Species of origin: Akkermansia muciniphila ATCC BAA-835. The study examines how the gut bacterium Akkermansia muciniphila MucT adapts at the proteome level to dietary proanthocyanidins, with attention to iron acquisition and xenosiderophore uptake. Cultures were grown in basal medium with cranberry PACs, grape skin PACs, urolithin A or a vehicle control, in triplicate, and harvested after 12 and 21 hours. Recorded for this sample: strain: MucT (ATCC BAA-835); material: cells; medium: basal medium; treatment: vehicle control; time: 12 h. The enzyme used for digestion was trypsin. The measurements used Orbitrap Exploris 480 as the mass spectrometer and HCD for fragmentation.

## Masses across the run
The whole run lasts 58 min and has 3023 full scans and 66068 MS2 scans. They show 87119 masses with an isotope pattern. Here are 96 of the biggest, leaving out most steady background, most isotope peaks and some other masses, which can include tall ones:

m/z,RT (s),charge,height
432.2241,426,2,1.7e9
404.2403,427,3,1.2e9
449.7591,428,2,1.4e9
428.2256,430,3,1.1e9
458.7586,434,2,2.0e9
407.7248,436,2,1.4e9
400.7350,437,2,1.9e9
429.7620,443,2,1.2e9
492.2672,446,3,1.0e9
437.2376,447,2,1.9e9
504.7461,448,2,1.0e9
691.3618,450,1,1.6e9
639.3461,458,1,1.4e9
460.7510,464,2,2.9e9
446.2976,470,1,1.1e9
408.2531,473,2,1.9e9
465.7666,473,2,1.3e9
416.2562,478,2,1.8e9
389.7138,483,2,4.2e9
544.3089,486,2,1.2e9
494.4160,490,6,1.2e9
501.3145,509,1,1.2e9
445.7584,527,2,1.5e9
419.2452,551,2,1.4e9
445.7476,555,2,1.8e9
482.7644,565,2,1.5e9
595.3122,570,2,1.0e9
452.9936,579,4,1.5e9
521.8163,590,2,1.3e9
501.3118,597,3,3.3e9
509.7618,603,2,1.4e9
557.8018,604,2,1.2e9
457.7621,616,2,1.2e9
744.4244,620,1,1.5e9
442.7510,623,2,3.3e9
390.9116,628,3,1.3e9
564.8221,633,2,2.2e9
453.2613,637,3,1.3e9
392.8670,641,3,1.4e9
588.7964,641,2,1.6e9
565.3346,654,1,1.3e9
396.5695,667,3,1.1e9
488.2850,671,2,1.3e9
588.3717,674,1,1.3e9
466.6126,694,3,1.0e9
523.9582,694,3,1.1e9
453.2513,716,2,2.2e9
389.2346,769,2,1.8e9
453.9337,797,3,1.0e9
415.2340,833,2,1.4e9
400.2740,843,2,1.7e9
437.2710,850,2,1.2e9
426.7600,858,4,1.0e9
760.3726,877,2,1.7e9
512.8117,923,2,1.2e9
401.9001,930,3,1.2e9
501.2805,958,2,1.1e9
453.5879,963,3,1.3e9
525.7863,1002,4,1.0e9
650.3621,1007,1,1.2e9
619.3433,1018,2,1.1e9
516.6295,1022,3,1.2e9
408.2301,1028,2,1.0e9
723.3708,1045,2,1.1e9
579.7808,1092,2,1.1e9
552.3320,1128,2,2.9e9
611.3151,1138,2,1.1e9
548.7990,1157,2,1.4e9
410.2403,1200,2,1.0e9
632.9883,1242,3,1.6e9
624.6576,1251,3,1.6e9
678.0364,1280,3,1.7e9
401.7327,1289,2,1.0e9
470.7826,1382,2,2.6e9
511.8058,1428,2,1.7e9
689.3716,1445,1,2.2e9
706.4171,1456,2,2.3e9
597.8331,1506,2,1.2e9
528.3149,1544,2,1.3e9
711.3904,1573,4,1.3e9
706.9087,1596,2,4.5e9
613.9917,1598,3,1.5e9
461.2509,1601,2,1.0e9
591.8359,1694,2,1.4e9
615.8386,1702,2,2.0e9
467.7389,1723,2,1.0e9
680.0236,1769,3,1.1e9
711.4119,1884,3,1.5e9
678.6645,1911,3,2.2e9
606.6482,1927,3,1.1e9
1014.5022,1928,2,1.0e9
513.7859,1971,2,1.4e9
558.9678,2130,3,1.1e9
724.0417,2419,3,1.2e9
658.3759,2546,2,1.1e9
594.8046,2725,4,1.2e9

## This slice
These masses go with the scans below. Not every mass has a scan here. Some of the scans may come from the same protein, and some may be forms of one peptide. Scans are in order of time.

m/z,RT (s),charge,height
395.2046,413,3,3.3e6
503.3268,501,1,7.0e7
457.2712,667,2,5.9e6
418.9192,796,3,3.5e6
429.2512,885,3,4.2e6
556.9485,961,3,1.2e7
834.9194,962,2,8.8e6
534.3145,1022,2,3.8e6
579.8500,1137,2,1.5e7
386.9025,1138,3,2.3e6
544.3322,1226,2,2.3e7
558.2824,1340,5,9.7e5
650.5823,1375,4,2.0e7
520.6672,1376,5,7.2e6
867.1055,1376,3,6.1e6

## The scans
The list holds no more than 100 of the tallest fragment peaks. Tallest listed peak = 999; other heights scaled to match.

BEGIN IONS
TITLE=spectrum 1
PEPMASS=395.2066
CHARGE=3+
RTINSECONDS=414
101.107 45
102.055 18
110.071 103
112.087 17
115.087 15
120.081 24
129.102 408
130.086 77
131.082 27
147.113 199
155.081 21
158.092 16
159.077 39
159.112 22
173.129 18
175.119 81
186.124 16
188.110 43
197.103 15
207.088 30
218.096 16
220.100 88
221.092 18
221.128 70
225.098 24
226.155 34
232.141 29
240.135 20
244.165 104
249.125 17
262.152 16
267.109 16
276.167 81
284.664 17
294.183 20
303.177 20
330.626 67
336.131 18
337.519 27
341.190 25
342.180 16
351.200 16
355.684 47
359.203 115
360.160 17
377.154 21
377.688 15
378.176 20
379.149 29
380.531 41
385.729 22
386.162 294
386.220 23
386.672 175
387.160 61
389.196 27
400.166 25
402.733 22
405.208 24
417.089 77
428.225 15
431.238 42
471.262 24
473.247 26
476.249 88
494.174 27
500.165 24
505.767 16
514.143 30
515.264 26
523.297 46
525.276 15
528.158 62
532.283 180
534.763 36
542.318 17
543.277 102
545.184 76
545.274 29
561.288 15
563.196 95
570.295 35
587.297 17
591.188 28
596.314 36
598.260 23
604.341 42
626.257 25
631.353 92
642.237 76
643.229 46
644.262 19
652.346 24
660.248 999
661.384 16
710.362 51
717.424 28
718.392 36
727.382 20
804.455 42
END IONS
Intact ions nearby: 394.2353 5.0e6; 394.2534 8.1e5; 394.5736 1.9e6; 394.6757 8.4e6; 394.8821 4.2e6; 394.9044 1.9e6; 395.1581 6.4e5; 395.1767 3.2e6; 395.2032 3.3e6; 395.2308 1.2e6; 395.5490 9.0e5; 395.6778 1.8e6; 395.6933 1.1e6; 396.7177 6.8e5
Peptide candidates: no confident match

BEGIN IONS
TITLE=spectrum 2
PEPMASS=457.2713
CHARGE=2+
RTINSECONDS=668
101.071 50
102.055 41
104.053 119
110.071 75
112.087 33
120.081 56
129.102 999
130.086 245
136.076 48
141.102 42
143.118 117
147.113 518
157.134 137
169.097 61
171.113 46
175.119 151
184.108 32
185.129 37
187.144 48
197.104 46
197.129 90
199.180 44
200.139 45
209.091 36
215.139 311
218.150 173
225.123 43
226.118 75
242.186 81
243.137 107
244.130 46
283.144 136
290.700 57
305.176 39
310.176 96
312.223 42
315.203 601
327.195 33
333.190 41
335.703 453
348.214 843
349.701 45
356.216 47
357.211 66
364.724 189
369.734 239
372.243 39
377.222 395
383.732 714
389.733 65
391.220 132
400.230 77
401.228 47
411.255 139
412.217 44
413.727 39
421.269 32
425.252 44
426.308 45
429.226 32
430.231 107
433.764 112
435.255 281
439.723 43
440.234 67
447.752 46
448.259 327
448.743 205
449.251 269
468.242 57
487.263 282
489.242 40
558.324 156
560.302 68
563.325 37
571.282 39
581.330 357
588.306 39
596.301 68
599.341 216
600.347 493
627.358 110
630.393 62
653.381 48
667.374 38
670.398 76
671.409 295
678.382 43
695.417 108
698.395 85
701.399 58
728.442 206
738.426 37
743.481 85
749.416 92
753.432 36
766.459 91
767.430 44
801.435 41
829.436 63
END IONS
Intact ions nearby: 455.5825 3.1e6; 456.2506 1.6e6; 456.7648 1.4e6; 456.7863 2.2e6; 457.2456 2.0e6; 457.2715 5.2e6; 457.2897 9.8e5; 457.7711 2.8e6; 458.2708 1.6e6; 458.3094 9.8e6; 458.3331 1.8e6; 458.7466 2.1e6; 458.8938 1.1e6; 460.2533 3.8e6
Peptide candidates:
1) ELLKDPAK (firm)
Labelled peaks:
102.055: a1
129.102: y1-H2O
130.086: y1-NH3
147.113: y1
200.139: y2-H2O
215.139: a2
218.150: y2
225.123: b2-H2O
243.137: b2
315.203: y3
356.216: b3
357.211: int LKD
412.217: y4-H2O
430.231: y4
558.324: y5
581.330: b5-H2O
599.341: b5
671.409: y6
678.382: b6-H2O
749.416: b7-H2O
767.430: b7

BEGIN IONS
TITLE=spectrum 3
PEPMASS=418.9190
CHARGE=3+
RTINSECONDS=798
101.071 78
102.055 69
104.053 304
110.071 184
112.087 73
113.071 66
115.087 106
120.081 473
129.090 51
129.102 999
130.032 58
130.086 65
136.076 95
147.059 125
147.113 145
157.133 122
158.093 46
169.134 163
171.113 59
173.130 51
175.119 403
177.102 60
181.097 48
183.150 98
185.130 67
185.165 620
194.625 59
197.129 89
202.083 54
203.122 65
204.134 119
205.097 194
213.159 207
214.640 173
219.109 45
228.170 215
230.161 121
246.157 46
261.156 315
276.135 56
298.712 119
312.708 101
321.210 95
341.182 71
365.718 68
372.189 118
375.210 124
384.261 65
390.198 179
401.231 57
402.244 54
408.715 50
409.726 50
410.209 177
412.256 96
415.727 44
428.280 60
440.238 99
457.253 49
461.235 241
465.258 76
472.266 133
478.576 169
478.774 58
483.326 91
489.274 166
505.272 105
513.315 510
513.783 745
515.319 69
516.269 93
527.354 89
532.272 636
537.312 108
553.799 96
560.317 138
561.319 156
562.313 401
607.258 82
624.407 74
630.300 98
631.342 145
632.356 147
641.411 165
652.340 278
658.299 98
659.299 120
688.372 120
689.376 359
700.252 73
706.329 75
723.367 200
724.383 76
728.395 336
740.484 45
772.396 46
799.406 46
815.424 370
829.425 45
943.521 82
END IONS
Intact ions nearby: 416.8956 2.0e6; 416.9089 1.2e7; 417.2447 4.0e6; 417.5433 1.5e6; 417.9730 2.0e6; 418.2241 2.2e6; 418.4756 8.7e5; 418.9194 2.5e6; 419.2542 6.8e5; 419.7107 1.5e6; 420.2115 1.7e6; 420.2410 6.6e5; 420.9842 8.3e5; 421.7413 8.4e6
Peptide candidates:
1) VIVKSPVAAEGGK (firm)
Labelled peaks:
102.055: immonium E
129.102: y1-H2O
130.086: y1-NH3
147.113: y1
185.165: a2
204.134: y2
213.159: b2
261.156: y3
312.708: b6(2+)
372.189: y4-H2O
390.198: y4
412.256: int VKSP
461.235: y5
472.266: y10(2+)
527.354: b5
532.272: y6
624.407: b6
631.342: y7
728.395: y8
815.424: y9
943.521: y10
Probably mixed in: FGAASGGIR, 2+, precursor 418.22. Ions: y1 175.119, b2 205.097, b3 276.135, y4 402.244, y5 489.274, y6 560.317, y8 688.372

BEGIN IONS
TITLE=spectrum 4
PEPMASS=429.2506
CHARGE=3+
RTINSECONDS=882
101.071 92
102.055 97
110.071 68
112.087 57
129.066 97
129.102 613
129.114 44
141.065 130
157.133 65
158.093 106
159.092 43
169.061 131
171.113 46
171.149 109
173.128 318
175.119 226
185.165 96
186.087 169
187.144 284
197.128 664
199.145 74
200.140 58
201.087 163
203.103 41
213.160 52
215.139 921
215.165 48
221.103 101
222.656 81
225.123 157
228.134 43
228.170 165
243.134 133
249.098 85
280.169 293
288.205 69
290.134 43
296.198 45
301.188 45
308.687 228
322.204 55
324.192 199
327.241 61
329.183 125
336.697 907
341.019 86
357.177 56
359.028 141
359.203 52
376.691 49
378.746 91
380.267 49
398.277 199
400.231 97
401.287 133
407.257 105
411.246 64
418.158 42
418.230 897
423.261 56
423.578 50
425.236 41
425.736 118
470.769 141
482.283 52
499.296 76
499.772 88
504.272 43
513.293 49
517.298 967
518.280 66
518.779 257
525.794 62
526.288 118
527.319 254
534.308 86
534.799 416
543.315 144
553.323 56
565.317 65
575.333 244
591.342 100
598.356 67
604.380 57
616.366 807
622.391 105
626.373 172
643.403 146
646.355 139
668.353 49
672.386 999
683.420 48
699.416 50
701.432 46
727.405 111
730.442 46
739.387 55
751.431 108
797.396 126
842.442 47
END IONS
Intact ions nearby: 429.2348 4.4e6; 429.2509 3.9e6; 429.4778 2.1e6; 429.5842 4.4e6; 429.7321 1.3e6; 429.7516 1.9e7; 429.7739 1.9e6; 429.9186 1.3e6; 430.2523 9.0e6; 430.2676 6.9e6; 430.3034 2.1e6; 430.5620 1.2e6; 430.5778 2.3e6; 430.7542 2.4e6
Peptide candidates:
1) SLQLREDRLR (firm)
Labelled peaks:
101.071: immonium Q
102.055: immonium E
112.087: immonium R-NH3
129.114: immonium R
158.093: y1-NH3
173.128: a2
175.119: y1
222.656: y3(2+)
280.169: y4(2+)
288.205: y2
301.188: a3
329.183: b3
423.578: precursor-NH3(3+)
425.236: b4-NH3
470.769: y7-NH3(2+)
499.772: b8(2+)
534.308: y8-H2O(2+)
534.799: y8-NH3(2+)
543.315: y8(2+)
591.342: y9-NH3(2+)
598.356: b5
699.416: a6
727.405: b6
842.442: b7

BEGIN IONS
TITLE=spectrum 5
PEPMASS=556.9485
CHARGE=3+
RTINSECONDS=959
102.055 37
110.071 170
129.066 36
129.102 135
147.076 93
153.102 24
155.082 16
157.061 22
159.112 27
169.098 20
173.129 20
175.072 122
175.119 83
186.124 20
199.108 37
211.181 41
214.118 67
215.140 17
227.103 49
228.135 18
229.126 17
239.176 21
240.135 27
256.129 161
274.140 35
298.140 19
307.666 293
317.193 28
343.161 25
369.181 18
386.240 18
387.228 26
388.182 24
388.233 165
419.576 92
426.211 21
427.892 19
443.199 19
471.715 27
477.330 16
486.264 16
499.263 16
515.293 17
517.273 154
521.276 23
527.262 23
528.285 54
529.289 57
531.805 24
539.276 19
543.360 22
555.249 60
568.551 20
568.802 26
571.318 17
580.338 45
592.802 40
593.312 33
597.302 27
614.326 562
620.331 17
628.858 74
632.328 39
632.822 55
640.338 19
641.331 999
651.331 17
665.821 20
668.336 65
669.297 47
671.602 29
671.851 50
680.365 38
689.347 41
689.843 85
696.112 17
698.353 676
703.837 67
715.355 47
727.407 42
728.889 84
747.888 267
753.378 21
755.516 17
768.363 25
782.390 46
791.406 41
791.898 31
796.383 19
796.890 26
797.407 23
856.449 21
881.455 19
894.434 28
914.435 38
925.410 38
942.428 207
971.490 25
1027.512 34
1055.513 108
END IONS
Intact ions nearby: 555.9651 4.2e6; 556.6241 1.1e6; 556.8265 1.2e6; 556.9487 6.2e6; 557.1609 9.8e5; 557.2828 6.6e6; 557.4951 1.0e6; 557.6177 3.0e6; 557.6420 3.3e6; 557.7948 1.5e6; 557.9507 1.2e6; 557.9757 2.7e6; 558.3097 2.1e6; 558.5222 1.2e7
Peptide candidates:
1) SSVNPGRDELPEAAAR (firm)
Labelled peaks:
102.055: immonium E
147.076: a2
155.082: int PG
157.061: b2-H2O
175.072: b2
175.119: y1
186.124: int VN-CO
199.108: int PE-CO
214.118: int VN
227.103: int PE
229.126: y2-NH3
256.129: b3-H2O
274.140: b3
298.140: int PEA
307.666: y6(2+)
317.193: y3
343.161: int EAAA
388.182: b4
388.233: y4
426.211: int PGRD
471.715: b9(2+)
499.263: y5-H2O
517.273: y5
555.249: int PGRDE
592.802: y11(2+)
597.302: y6-NH3
614.326: y6
632.328: y12-H2O(2+)
632.822: y12-NH3(2+)
641.331: y12(2+)
668.336: int PGRDEL
689.347: y13-H2O(2+)
689.843: y13-NH3(2+)
698.353: b7
703.837: b14-NH3(2+)
727.407: y7
747.888: y14(2+)
782.390: y15-H2O(2+)
791.406: y15(2+)
856.449: y8
914.435: a9
925.410: b9-NH3
942.428: b9
1027.512: a10
1055.513: b10

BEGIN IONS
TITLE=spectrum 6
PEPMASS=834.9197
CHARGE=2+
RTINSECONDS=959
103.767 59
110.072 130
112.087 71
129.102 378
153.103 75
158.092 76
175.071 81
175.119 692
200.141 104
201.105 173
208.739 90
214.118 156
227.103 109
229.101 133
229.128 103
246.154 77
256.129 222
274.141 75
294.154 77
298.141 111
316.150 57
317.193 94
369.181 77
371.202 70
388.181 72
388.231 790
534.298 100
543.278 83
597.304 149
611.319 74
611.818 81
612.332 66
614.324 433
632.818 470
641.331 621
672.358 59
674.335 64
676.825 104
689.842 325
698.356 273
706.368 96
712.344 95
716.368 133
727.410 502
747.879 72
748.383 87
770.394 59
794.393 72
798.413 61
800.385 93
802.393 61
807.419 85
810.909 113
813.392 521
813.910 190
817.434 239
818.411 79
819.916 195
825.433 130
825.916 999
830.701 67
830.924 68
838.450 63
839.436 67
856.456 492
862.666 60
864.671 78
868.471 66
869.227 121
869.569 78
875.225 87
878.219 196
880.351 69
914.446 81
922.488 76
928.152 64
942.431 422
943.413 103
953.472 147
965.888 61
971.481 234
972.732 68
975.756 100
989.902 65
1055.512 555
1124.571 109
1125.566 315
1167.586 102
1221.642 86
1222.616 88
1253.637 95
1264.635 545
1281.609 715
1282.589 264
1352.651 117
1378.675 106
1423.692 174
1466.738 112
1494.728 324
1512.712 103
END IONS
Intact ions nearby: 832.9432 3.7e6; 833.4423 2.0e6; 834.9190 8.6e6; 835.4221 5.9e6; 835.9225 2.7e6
The same neutral mass as scan 5, in a different charge state and at about the same time. Shared peaks include scan 5's y1, y3, y4, y6, y7, y8, y12(2+) and y14(2+).
Peptide candidates:
1) SSVNPGRDELPEAAAR (firm)
Labelled peaks:
112.087: immonium R-NH3
158.092: y1-NH3
175.071: b2
175.119: y1
214.118: int VN
227.103: int PE
229.128: y2-NH3
246.154: y2
256.129: b3-H2O
274.141: b3
298.141: int PEA
317.193: y3
371.202: y4-NH3
388.181: b4
388.231: y4
597.304: y6-NH3
614.324: y6
632.818: y12-NH3(2+)
641.331: y12(2+)
676.825: b13(2+)
689.842: y13-NH3(2+)
698.356: b7
712.344: b14(2+)
727.410: y7
747.879: y14(2+)
748.383: y14(2+) 13C
813.392: b8
825.916: precursor-H2O(2+)
838.450: y8-H2O
839.436: y8-NH3
856.456: y8
942.431: b9
953.472: y9-H2O
971.481: y9
1055.512: b10
1167.586: y11-NH3
1264.635: y12-NH3
1281.609: b12
1352.651: b13
1378.675: y13-NH3
1423.692: b14
1494.728: b15

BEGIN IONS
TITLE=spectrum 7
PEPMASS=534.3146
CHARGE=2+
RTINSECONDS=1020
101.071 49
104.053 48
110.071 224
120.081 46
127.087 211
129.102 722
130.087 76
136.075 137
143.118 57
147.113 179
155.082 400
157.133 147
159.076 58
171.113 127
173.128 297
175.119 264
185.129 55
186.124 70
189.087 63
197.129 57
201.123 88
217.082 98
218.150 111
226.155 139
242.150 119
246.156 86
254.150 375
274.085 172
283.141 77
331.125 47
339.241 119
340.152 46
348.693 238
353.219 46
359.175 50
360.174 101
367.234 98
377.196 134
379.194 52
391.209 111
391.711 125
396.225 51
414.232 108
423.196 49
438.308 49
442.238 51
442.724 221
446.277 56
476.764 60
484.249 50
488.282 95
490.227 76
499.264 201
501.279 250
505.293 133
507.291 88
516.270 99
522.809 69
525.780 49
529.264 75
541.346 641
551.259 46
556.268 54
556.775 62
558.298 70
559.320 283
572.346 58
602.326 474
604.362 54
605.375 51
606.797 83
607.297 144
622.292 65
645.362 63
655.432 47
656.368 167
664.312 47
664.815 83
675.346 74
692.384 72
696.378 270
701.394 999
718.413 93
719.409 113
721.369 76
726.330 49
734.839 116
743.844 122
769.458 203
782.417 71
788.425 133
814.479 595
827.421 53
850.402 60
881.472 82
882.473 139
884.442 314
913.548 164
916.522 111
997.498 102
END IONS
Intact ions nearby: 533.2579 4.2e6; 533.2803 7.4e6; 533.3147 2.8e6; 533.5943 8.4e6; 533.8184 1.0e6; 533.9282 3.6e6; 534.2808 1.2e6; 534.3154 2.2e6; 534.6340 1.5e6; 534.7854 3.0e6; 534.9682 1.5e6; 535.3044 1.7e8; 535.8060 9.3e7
Peptide candidates:
1) GPVIVTPTQR (firm)
Labelled peaks:
101.071: immonium Q
127.087: a2
155.082: b2
175.119: y1
226.155: a3
254.150: b3
339.241: a4
367.234: b4
484.249: y4-NH3
501.279: y4
602.326: y5
701.394: y6
814.479: y7
913.548: y8
Probably mixed in: IGTDTNDYNVKMAR, 3+, precursor 533.26. Ions: b2 171.113, y2 246.156, y3 377.196, y4 505.293, y5 604.362, y7 881.472

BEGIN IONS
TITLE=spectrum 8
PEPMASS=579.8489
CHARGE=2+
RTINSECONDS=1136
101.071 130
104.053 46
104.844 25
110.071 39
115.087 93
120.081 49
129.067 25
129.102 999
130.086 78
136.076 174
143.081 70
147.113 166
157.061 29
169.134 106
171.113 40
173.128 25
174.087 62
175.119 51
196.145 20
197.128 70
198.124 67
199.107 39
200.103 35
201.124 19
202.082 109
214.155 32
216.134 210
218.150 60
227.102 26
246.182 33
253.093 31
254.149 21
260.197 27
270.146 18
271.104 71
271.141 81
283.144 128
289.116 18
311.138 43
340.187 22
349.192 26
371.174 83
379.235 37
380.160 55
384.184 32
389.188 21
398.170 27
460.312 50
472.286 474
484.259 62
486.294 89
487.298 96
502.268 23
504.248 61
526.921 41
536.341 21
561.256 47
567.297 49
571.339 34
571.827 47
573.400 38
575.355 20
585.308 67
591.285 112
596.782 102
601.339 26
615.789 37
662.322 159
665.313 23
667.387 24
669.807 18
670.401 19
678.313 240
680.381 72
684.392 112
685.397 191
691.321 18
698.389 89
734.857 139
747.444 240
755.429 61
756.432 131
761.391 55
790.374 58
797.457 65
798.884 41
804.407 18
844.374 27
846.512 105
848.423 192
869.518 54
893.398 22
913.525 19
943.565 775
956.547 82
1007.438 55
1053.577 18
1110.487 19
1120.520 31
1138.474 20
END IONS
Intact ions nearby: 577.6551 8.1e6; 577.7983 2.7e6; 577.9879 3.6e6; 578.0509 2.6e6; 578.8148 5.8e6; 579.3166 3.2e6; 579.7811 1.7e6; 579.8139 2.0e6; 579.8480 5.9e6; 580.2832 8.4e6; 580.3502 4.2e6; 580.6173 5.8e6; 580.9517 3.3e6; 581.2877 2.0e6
Peptide candidates:
1) SKPVC[+71.0371]ITLVK (good)
Labelled peaks:
129.102: y1-H2O
130.086: y1-NH3
147.113: y1
198.124: b2-H2O
199.107: b2-NH3
216.134: b2
246.182: y2
371.174: int PVC[+71.0371]
389.188: int C[+71.0371]IT
460.312: y4
472.286: y8(2+)
484.259: int PVC[+71.0371]I
502.268: int C[+71.0371]ITL
571.339: precursor-NH3(2+)
573.400: y5
585.308: int PVC[+71.0371]IT
698.389: int PVC[+71.0371]ITL
747.444: y6
846.512: y7
913.525: b8
943.565: y8

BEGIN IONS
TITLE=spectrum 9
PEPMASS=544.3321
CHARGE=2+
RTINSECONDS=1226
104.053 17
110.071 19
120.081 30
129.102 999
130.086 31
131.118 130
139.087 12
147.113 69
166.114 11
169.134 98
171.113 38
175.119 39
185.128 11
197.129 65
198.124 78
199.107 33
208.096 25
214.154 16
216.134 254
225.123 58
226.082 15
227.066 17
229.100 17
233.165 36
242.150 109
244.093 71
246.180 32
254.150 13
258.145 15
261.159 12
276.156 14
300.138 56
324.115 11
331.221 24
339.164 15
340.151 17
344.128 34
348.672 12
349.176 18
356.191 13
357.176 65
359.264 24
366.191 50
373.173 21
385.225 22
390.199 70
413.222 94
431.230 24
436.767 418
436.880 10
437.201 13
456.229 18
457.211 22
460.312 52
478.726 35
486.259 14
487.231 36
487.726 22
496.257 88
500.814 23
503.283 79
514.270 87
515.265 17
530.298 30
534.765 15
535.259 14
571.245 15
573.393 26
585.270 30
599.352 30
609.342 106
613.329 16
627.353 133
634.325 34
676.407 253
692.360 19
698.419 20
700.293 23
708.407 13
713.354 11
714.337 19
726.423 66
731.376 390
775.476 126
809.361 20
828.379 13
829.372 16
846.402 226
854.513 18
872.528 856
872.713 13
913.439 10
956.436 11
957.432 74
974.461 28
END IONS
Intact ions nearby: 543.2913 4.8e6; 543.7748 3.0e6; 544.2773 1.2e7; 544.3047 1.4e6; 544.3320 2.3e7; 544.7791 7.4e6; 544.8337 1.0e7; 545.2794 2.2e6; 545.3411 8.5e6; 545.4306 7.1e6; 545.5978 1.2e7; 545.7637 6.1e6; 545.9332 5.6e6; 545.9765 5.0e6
Against scan 8, the neutral mass is about 71.03 Da lighter. The peaks in common include that scan's b2, y1, y2, y4 and y5. Moved by the same mass, divided by the ion's charge: scan 8's y6 to 676.407, y7 to 775.476, y8 to 872.528, y8(2+) to 436.767.
Peptide candidates:
1) SKPVCITLVK (firm)
Labelled peaks:
129.102: y1-H2O
130.086: y1-NH3
147.113: y1
198.124: b2-H2O
199.107: b2-NH3
216.134: b2
246.180: y2
300.138: int PVC
356.191: b7-H2O(2+)
359.264: y3
413.222: int PVCI
431.230: int CITL
436.767: y8(2+)
460.312: y4
500.814: y9(2+)
514.270: int PVCIT
515.265: b5
573.393: y5
627.353: int PVCITL
676.407: y6
775.476: y7
854.513: y8-H2O
872.528: y8

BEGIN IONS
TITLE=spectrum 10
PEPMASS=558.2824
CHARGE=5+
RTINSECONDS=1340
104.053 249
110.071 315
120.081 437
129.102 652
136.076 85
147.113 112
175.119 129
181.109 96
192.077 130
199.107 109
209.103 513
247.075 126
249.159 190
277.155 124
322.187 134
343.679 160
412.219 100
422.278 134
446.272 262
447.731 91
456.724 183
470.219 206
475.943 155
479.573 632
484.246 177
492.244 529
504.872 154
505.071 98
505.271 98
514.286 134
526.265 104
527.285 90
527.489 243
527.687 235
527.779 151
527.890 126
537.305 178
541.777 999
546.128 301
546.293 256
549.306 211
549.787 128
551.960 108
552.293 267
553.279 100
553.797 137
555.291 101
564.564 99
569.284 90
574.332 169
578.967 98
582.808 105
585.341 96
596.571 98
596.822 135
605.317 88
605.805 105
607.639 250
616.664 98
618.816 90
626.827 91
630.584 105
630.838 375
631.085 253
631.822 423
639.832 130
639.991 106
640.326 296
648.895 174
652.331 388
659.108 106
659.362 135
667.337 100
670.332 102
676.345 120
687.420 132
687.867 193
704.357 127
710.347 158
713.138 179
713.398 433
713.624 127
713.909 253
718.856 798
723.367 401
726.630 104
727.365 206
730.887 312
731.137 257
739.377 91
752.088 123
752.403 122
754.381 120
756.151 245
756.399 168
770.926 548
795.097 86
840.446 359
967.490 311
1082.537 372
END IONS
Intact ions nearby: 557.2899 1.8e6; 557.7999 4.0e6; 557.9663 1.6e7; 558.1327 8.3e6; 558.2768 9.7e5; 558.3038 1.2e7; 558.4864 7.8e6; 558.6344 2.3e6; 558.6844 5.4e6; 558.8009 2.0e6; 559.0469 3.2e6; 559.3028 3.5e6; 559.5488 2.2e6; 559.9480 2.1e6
Peptide candidates:
1) STKDIETHAVPTAPEKDPFADDFKK (firm)
Labelled peaks:
110.071: immonium H
120.081: immonium F
129.102: y1-H2O
147.113: y1
422.278: y3
456.724: b8(2+)
479.573: y12(3+)
484.246: y8(2+)
492.244: b9(2+)
527.285: b5-H2O
537.305: y4
541.777: b10(2+)
569.284: y15(3+)
605.805: y10(2+)
607.639: b17(3+)
631.822: b12-H2O(2+)
639.991: b18(3+)
652.331: y5
667.337: b13-H2O(2+)
670.332: y11(2+)
676.345: b13(2+)
710.347: y12-NH3(2+)
718.856: y12(2+)
723.367: y6
754.381: y13(2+)
967.490: y8
1082.537: b10

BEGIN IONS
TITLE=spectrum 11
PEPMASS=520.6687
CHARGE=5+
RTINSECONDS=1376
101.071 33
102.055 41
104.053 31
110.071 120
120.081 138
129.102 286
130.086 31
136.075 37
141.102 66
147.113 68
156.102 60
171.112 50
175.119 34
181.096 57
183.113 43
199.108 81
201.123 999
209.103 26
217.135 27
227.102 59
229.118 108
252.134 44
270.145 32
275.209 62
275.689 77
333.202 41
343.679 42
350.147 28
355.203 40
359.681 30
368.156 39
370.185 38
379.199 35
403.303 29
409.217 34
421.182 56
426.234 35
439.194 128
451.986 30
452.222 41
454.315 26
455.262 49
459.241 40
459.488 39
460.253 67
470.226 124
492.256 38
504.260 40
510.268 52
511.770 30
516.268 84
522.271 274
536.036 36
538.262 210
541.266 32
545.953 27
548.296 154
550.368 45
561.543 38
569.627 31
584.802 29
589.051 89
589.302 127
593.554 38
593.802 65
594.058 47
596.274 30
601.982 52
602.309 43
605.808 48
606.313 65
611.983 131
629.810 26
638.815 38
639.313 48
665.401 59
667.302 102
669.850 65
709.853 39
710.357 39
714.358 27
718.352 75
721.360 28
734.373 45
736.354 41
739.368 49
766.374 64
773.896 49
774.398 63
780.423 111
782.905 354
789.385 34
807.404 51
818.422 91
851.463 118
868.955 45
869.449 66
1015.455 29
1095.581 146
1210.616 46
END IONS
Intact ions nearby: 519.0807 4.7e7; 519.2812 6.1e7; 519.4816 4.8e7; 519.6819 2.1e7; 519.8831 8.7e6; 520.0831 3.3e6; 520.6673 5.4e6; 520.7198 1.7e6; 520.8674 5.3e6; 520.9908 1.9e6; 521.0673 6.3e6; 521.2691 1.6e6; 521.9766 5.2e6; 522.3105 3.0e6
Peptide candidates:
1) DIETHAVPTAPEKDPFADDFKKK (firm)
Labelled peaks:
102.055: immonium E
110.071: immonium H
120.081: immonium F
129.102: y1-H2O
130.086: y1-NH3
147.113: y1
171.112: int AV
181.096: int PT-H2O
199.108: int PT
201.123: a2
209.103: int HA
227.102: int PE
229.118: b2
252.134: int PTA-H2O
270.145: int PTA
275.209: y2
275.689: y4(2+)
333.202: y5(2+)
350.147: int ETH-H2O
368.156: int ETH
403.303: y3
409.217: int THAV
426.234: y7(2+)
439.194: int ETHA
470.226: int PEKD
522.271: y13(3+)
545.953: y14(3+)
548.296: y9(2+)
550.368: y4
596.274: b5
605.808: y10(2+)
606.313: y10(2+) 13C
611.983: y16(3+)
639.313: a6
665.401: y5
667.302: b6
669.850: y11(2+)
734.373: y12(2+)
766.374: b7
773.896: y13-H2O(2+)
774.398: y13-NH3(2+)
780.423: y6
782.905: y13(2+)
818.422: y14(2+)
851.463: y7
868.955: y15(2+)
869.449: y15(2+) 13C
1095.581: y9
1210.616: y10

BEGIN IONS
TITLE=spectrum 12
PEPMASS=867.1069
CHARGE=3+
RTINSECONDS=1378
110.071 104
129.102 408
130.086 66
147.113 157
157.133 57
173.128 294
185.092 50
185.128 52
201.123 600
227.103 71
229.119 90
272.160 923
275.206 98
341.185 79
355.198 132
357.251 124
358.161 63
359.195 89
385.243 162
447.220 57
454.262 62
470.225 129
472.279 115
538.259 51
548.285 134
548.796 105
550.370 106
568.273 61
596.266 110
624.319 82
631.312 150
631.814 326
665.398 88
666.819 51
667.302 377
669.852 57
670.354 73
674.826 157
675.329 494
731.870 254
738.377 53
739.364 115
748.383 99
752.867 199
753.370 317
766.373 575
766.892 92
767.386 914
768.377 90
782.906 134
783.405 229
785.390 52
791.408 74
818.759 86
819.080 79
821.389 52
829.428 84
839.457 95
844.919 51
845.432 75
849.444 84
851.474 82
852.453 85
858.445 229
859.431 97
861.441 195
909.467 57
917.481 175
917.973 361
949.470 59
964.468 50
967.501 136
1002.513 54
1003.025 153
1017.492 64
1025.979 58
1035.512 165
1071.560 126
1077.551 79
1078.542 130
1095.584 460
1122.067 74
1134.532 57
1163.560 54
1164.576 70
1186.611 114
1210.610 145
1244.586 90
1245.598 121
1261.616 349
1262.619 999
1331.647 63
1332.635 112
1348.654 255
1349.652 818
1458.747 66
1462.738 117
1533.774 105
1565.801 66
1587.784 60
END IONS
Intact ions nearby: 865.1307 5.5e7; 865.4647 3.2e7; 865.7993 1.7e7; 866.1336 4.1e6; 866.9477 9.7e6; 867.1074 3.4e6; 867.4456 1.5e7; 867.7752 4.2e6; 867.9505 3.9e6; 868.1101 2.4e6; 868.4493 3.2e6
Same neutral mass as scan 11, at another charge and at about the same time. The peaks in common include that scan's y4, y5, y7, y9, y9(2+), y10, y11(2+) and y13(2+).
Peptide candidates:
1) DIETHAVPTAPEKDPFADDFKKK (firm)
Labelled peaks:
110.071: immonium H
129.102: y1-H2O
130.086: y1-NH3
147.113: y1
201.123: a2
229.119: b2
275.206: y2
341.185: int KDP
355.198: int PEK
358.161: b3
470.225: int PEKD
548.285: y9(2+)
550.370: y4
568.273: a5
596.266: b5
631.312: b12(2+)
665.398: y5
667.302: b6
669.852: y11(2+)
670.354: y11(2+) 13C
738.377: a7
752.867: b14(2+)
753.370: b14(2+) 13C
766.373: b7
782.906: y13(2+)
783.405: y13(2+) 13C
845.432: b8-H2O
851.474: y7
861.441: precursor-NH3(3+)
917.481: y16(2+)
964.468: b9
1002.513: y18(2+)
1017.492: b10-H2O
1035.512: b10
1078.542: y9-NH3
1095.584: y9
1210.610: y10
1261.616: b12
Probably mixed in: SIAISPSPFRETGNEK, 2+, precursor 866.95. Ions: b3 272.160, b4 385.243, y4 447.220, b5 472.279, y12 1348.654

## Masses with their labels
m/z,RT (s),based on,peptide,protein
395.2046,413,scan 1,unlabelled,-
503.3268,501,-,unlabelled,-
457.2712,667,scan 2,ELLKDPAK,Sulfatase-modifying factor enzyme domain-containing protein (B2UR19)
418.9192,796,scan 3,VIVKSPVAAEGGK,Sulfatase-modifying factor enzyme domain-containing protein (B2UR19)
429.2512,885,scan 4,SLQLREDRLR,Sulfatase-modifying factor enzyme domain-containing protein (B2UR19)
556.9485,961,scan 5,SSVNPGRDELPEAAAR,hydroxymethylpyrimidine kinase (B2UMB7)
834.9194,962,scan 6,SSVNPGRDELPEAAAR,hydroxymethylpyrimidine kinase (B2UMB7)
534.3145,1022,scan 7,GPVIVTPTQR,Sulfatase-modifying factor enzyme domain-containing protein (B2UR19)
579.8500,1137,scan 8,SKPVC[+71.0371]ITLVK,Uncharacterized protein (B2UKT6)
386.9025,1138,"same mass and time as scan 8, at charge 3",SKPVC[+71.0371]ITLVK,Uncharacterized protein (B2UKT6)
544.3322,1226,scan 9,SKPVCITLVK,Uncharacterized protein (B2UKT6)
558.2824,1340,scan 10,STKDIETHAVPTAPEKDPFADDFKK,Uncharacterized protein (B2UKT6)
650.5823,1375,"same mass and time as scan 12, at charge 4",DIETHAVPTAPEKDPFADDFKKK,Uncharacterized protein (B2UKT6)
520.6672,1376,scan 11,DIETHAVPTAPEKDPFADDFKKK,Uncharacterized protein (B2UKT6)
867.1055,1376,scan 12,DIETHAVPTAPEKDPFADDFKKK,Uncharacterized protein (B2UKT6)

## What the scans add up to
- Scans 2, 3, 4 and 7: 4 peptides of Sulfatase-modifying factor enzyme domain-containing protein (Amuc_1078, B2UR19). These scans cover residues 60-69, 75-87, 309-318 and 327-334 of its 341 residues.
- Scans 8, 9, 10, 11 and 12: 3 peptides of Uncharacterized protein (Amuc_1385, B2UKT6). These scans cover residues 134-169 of its 171 residues.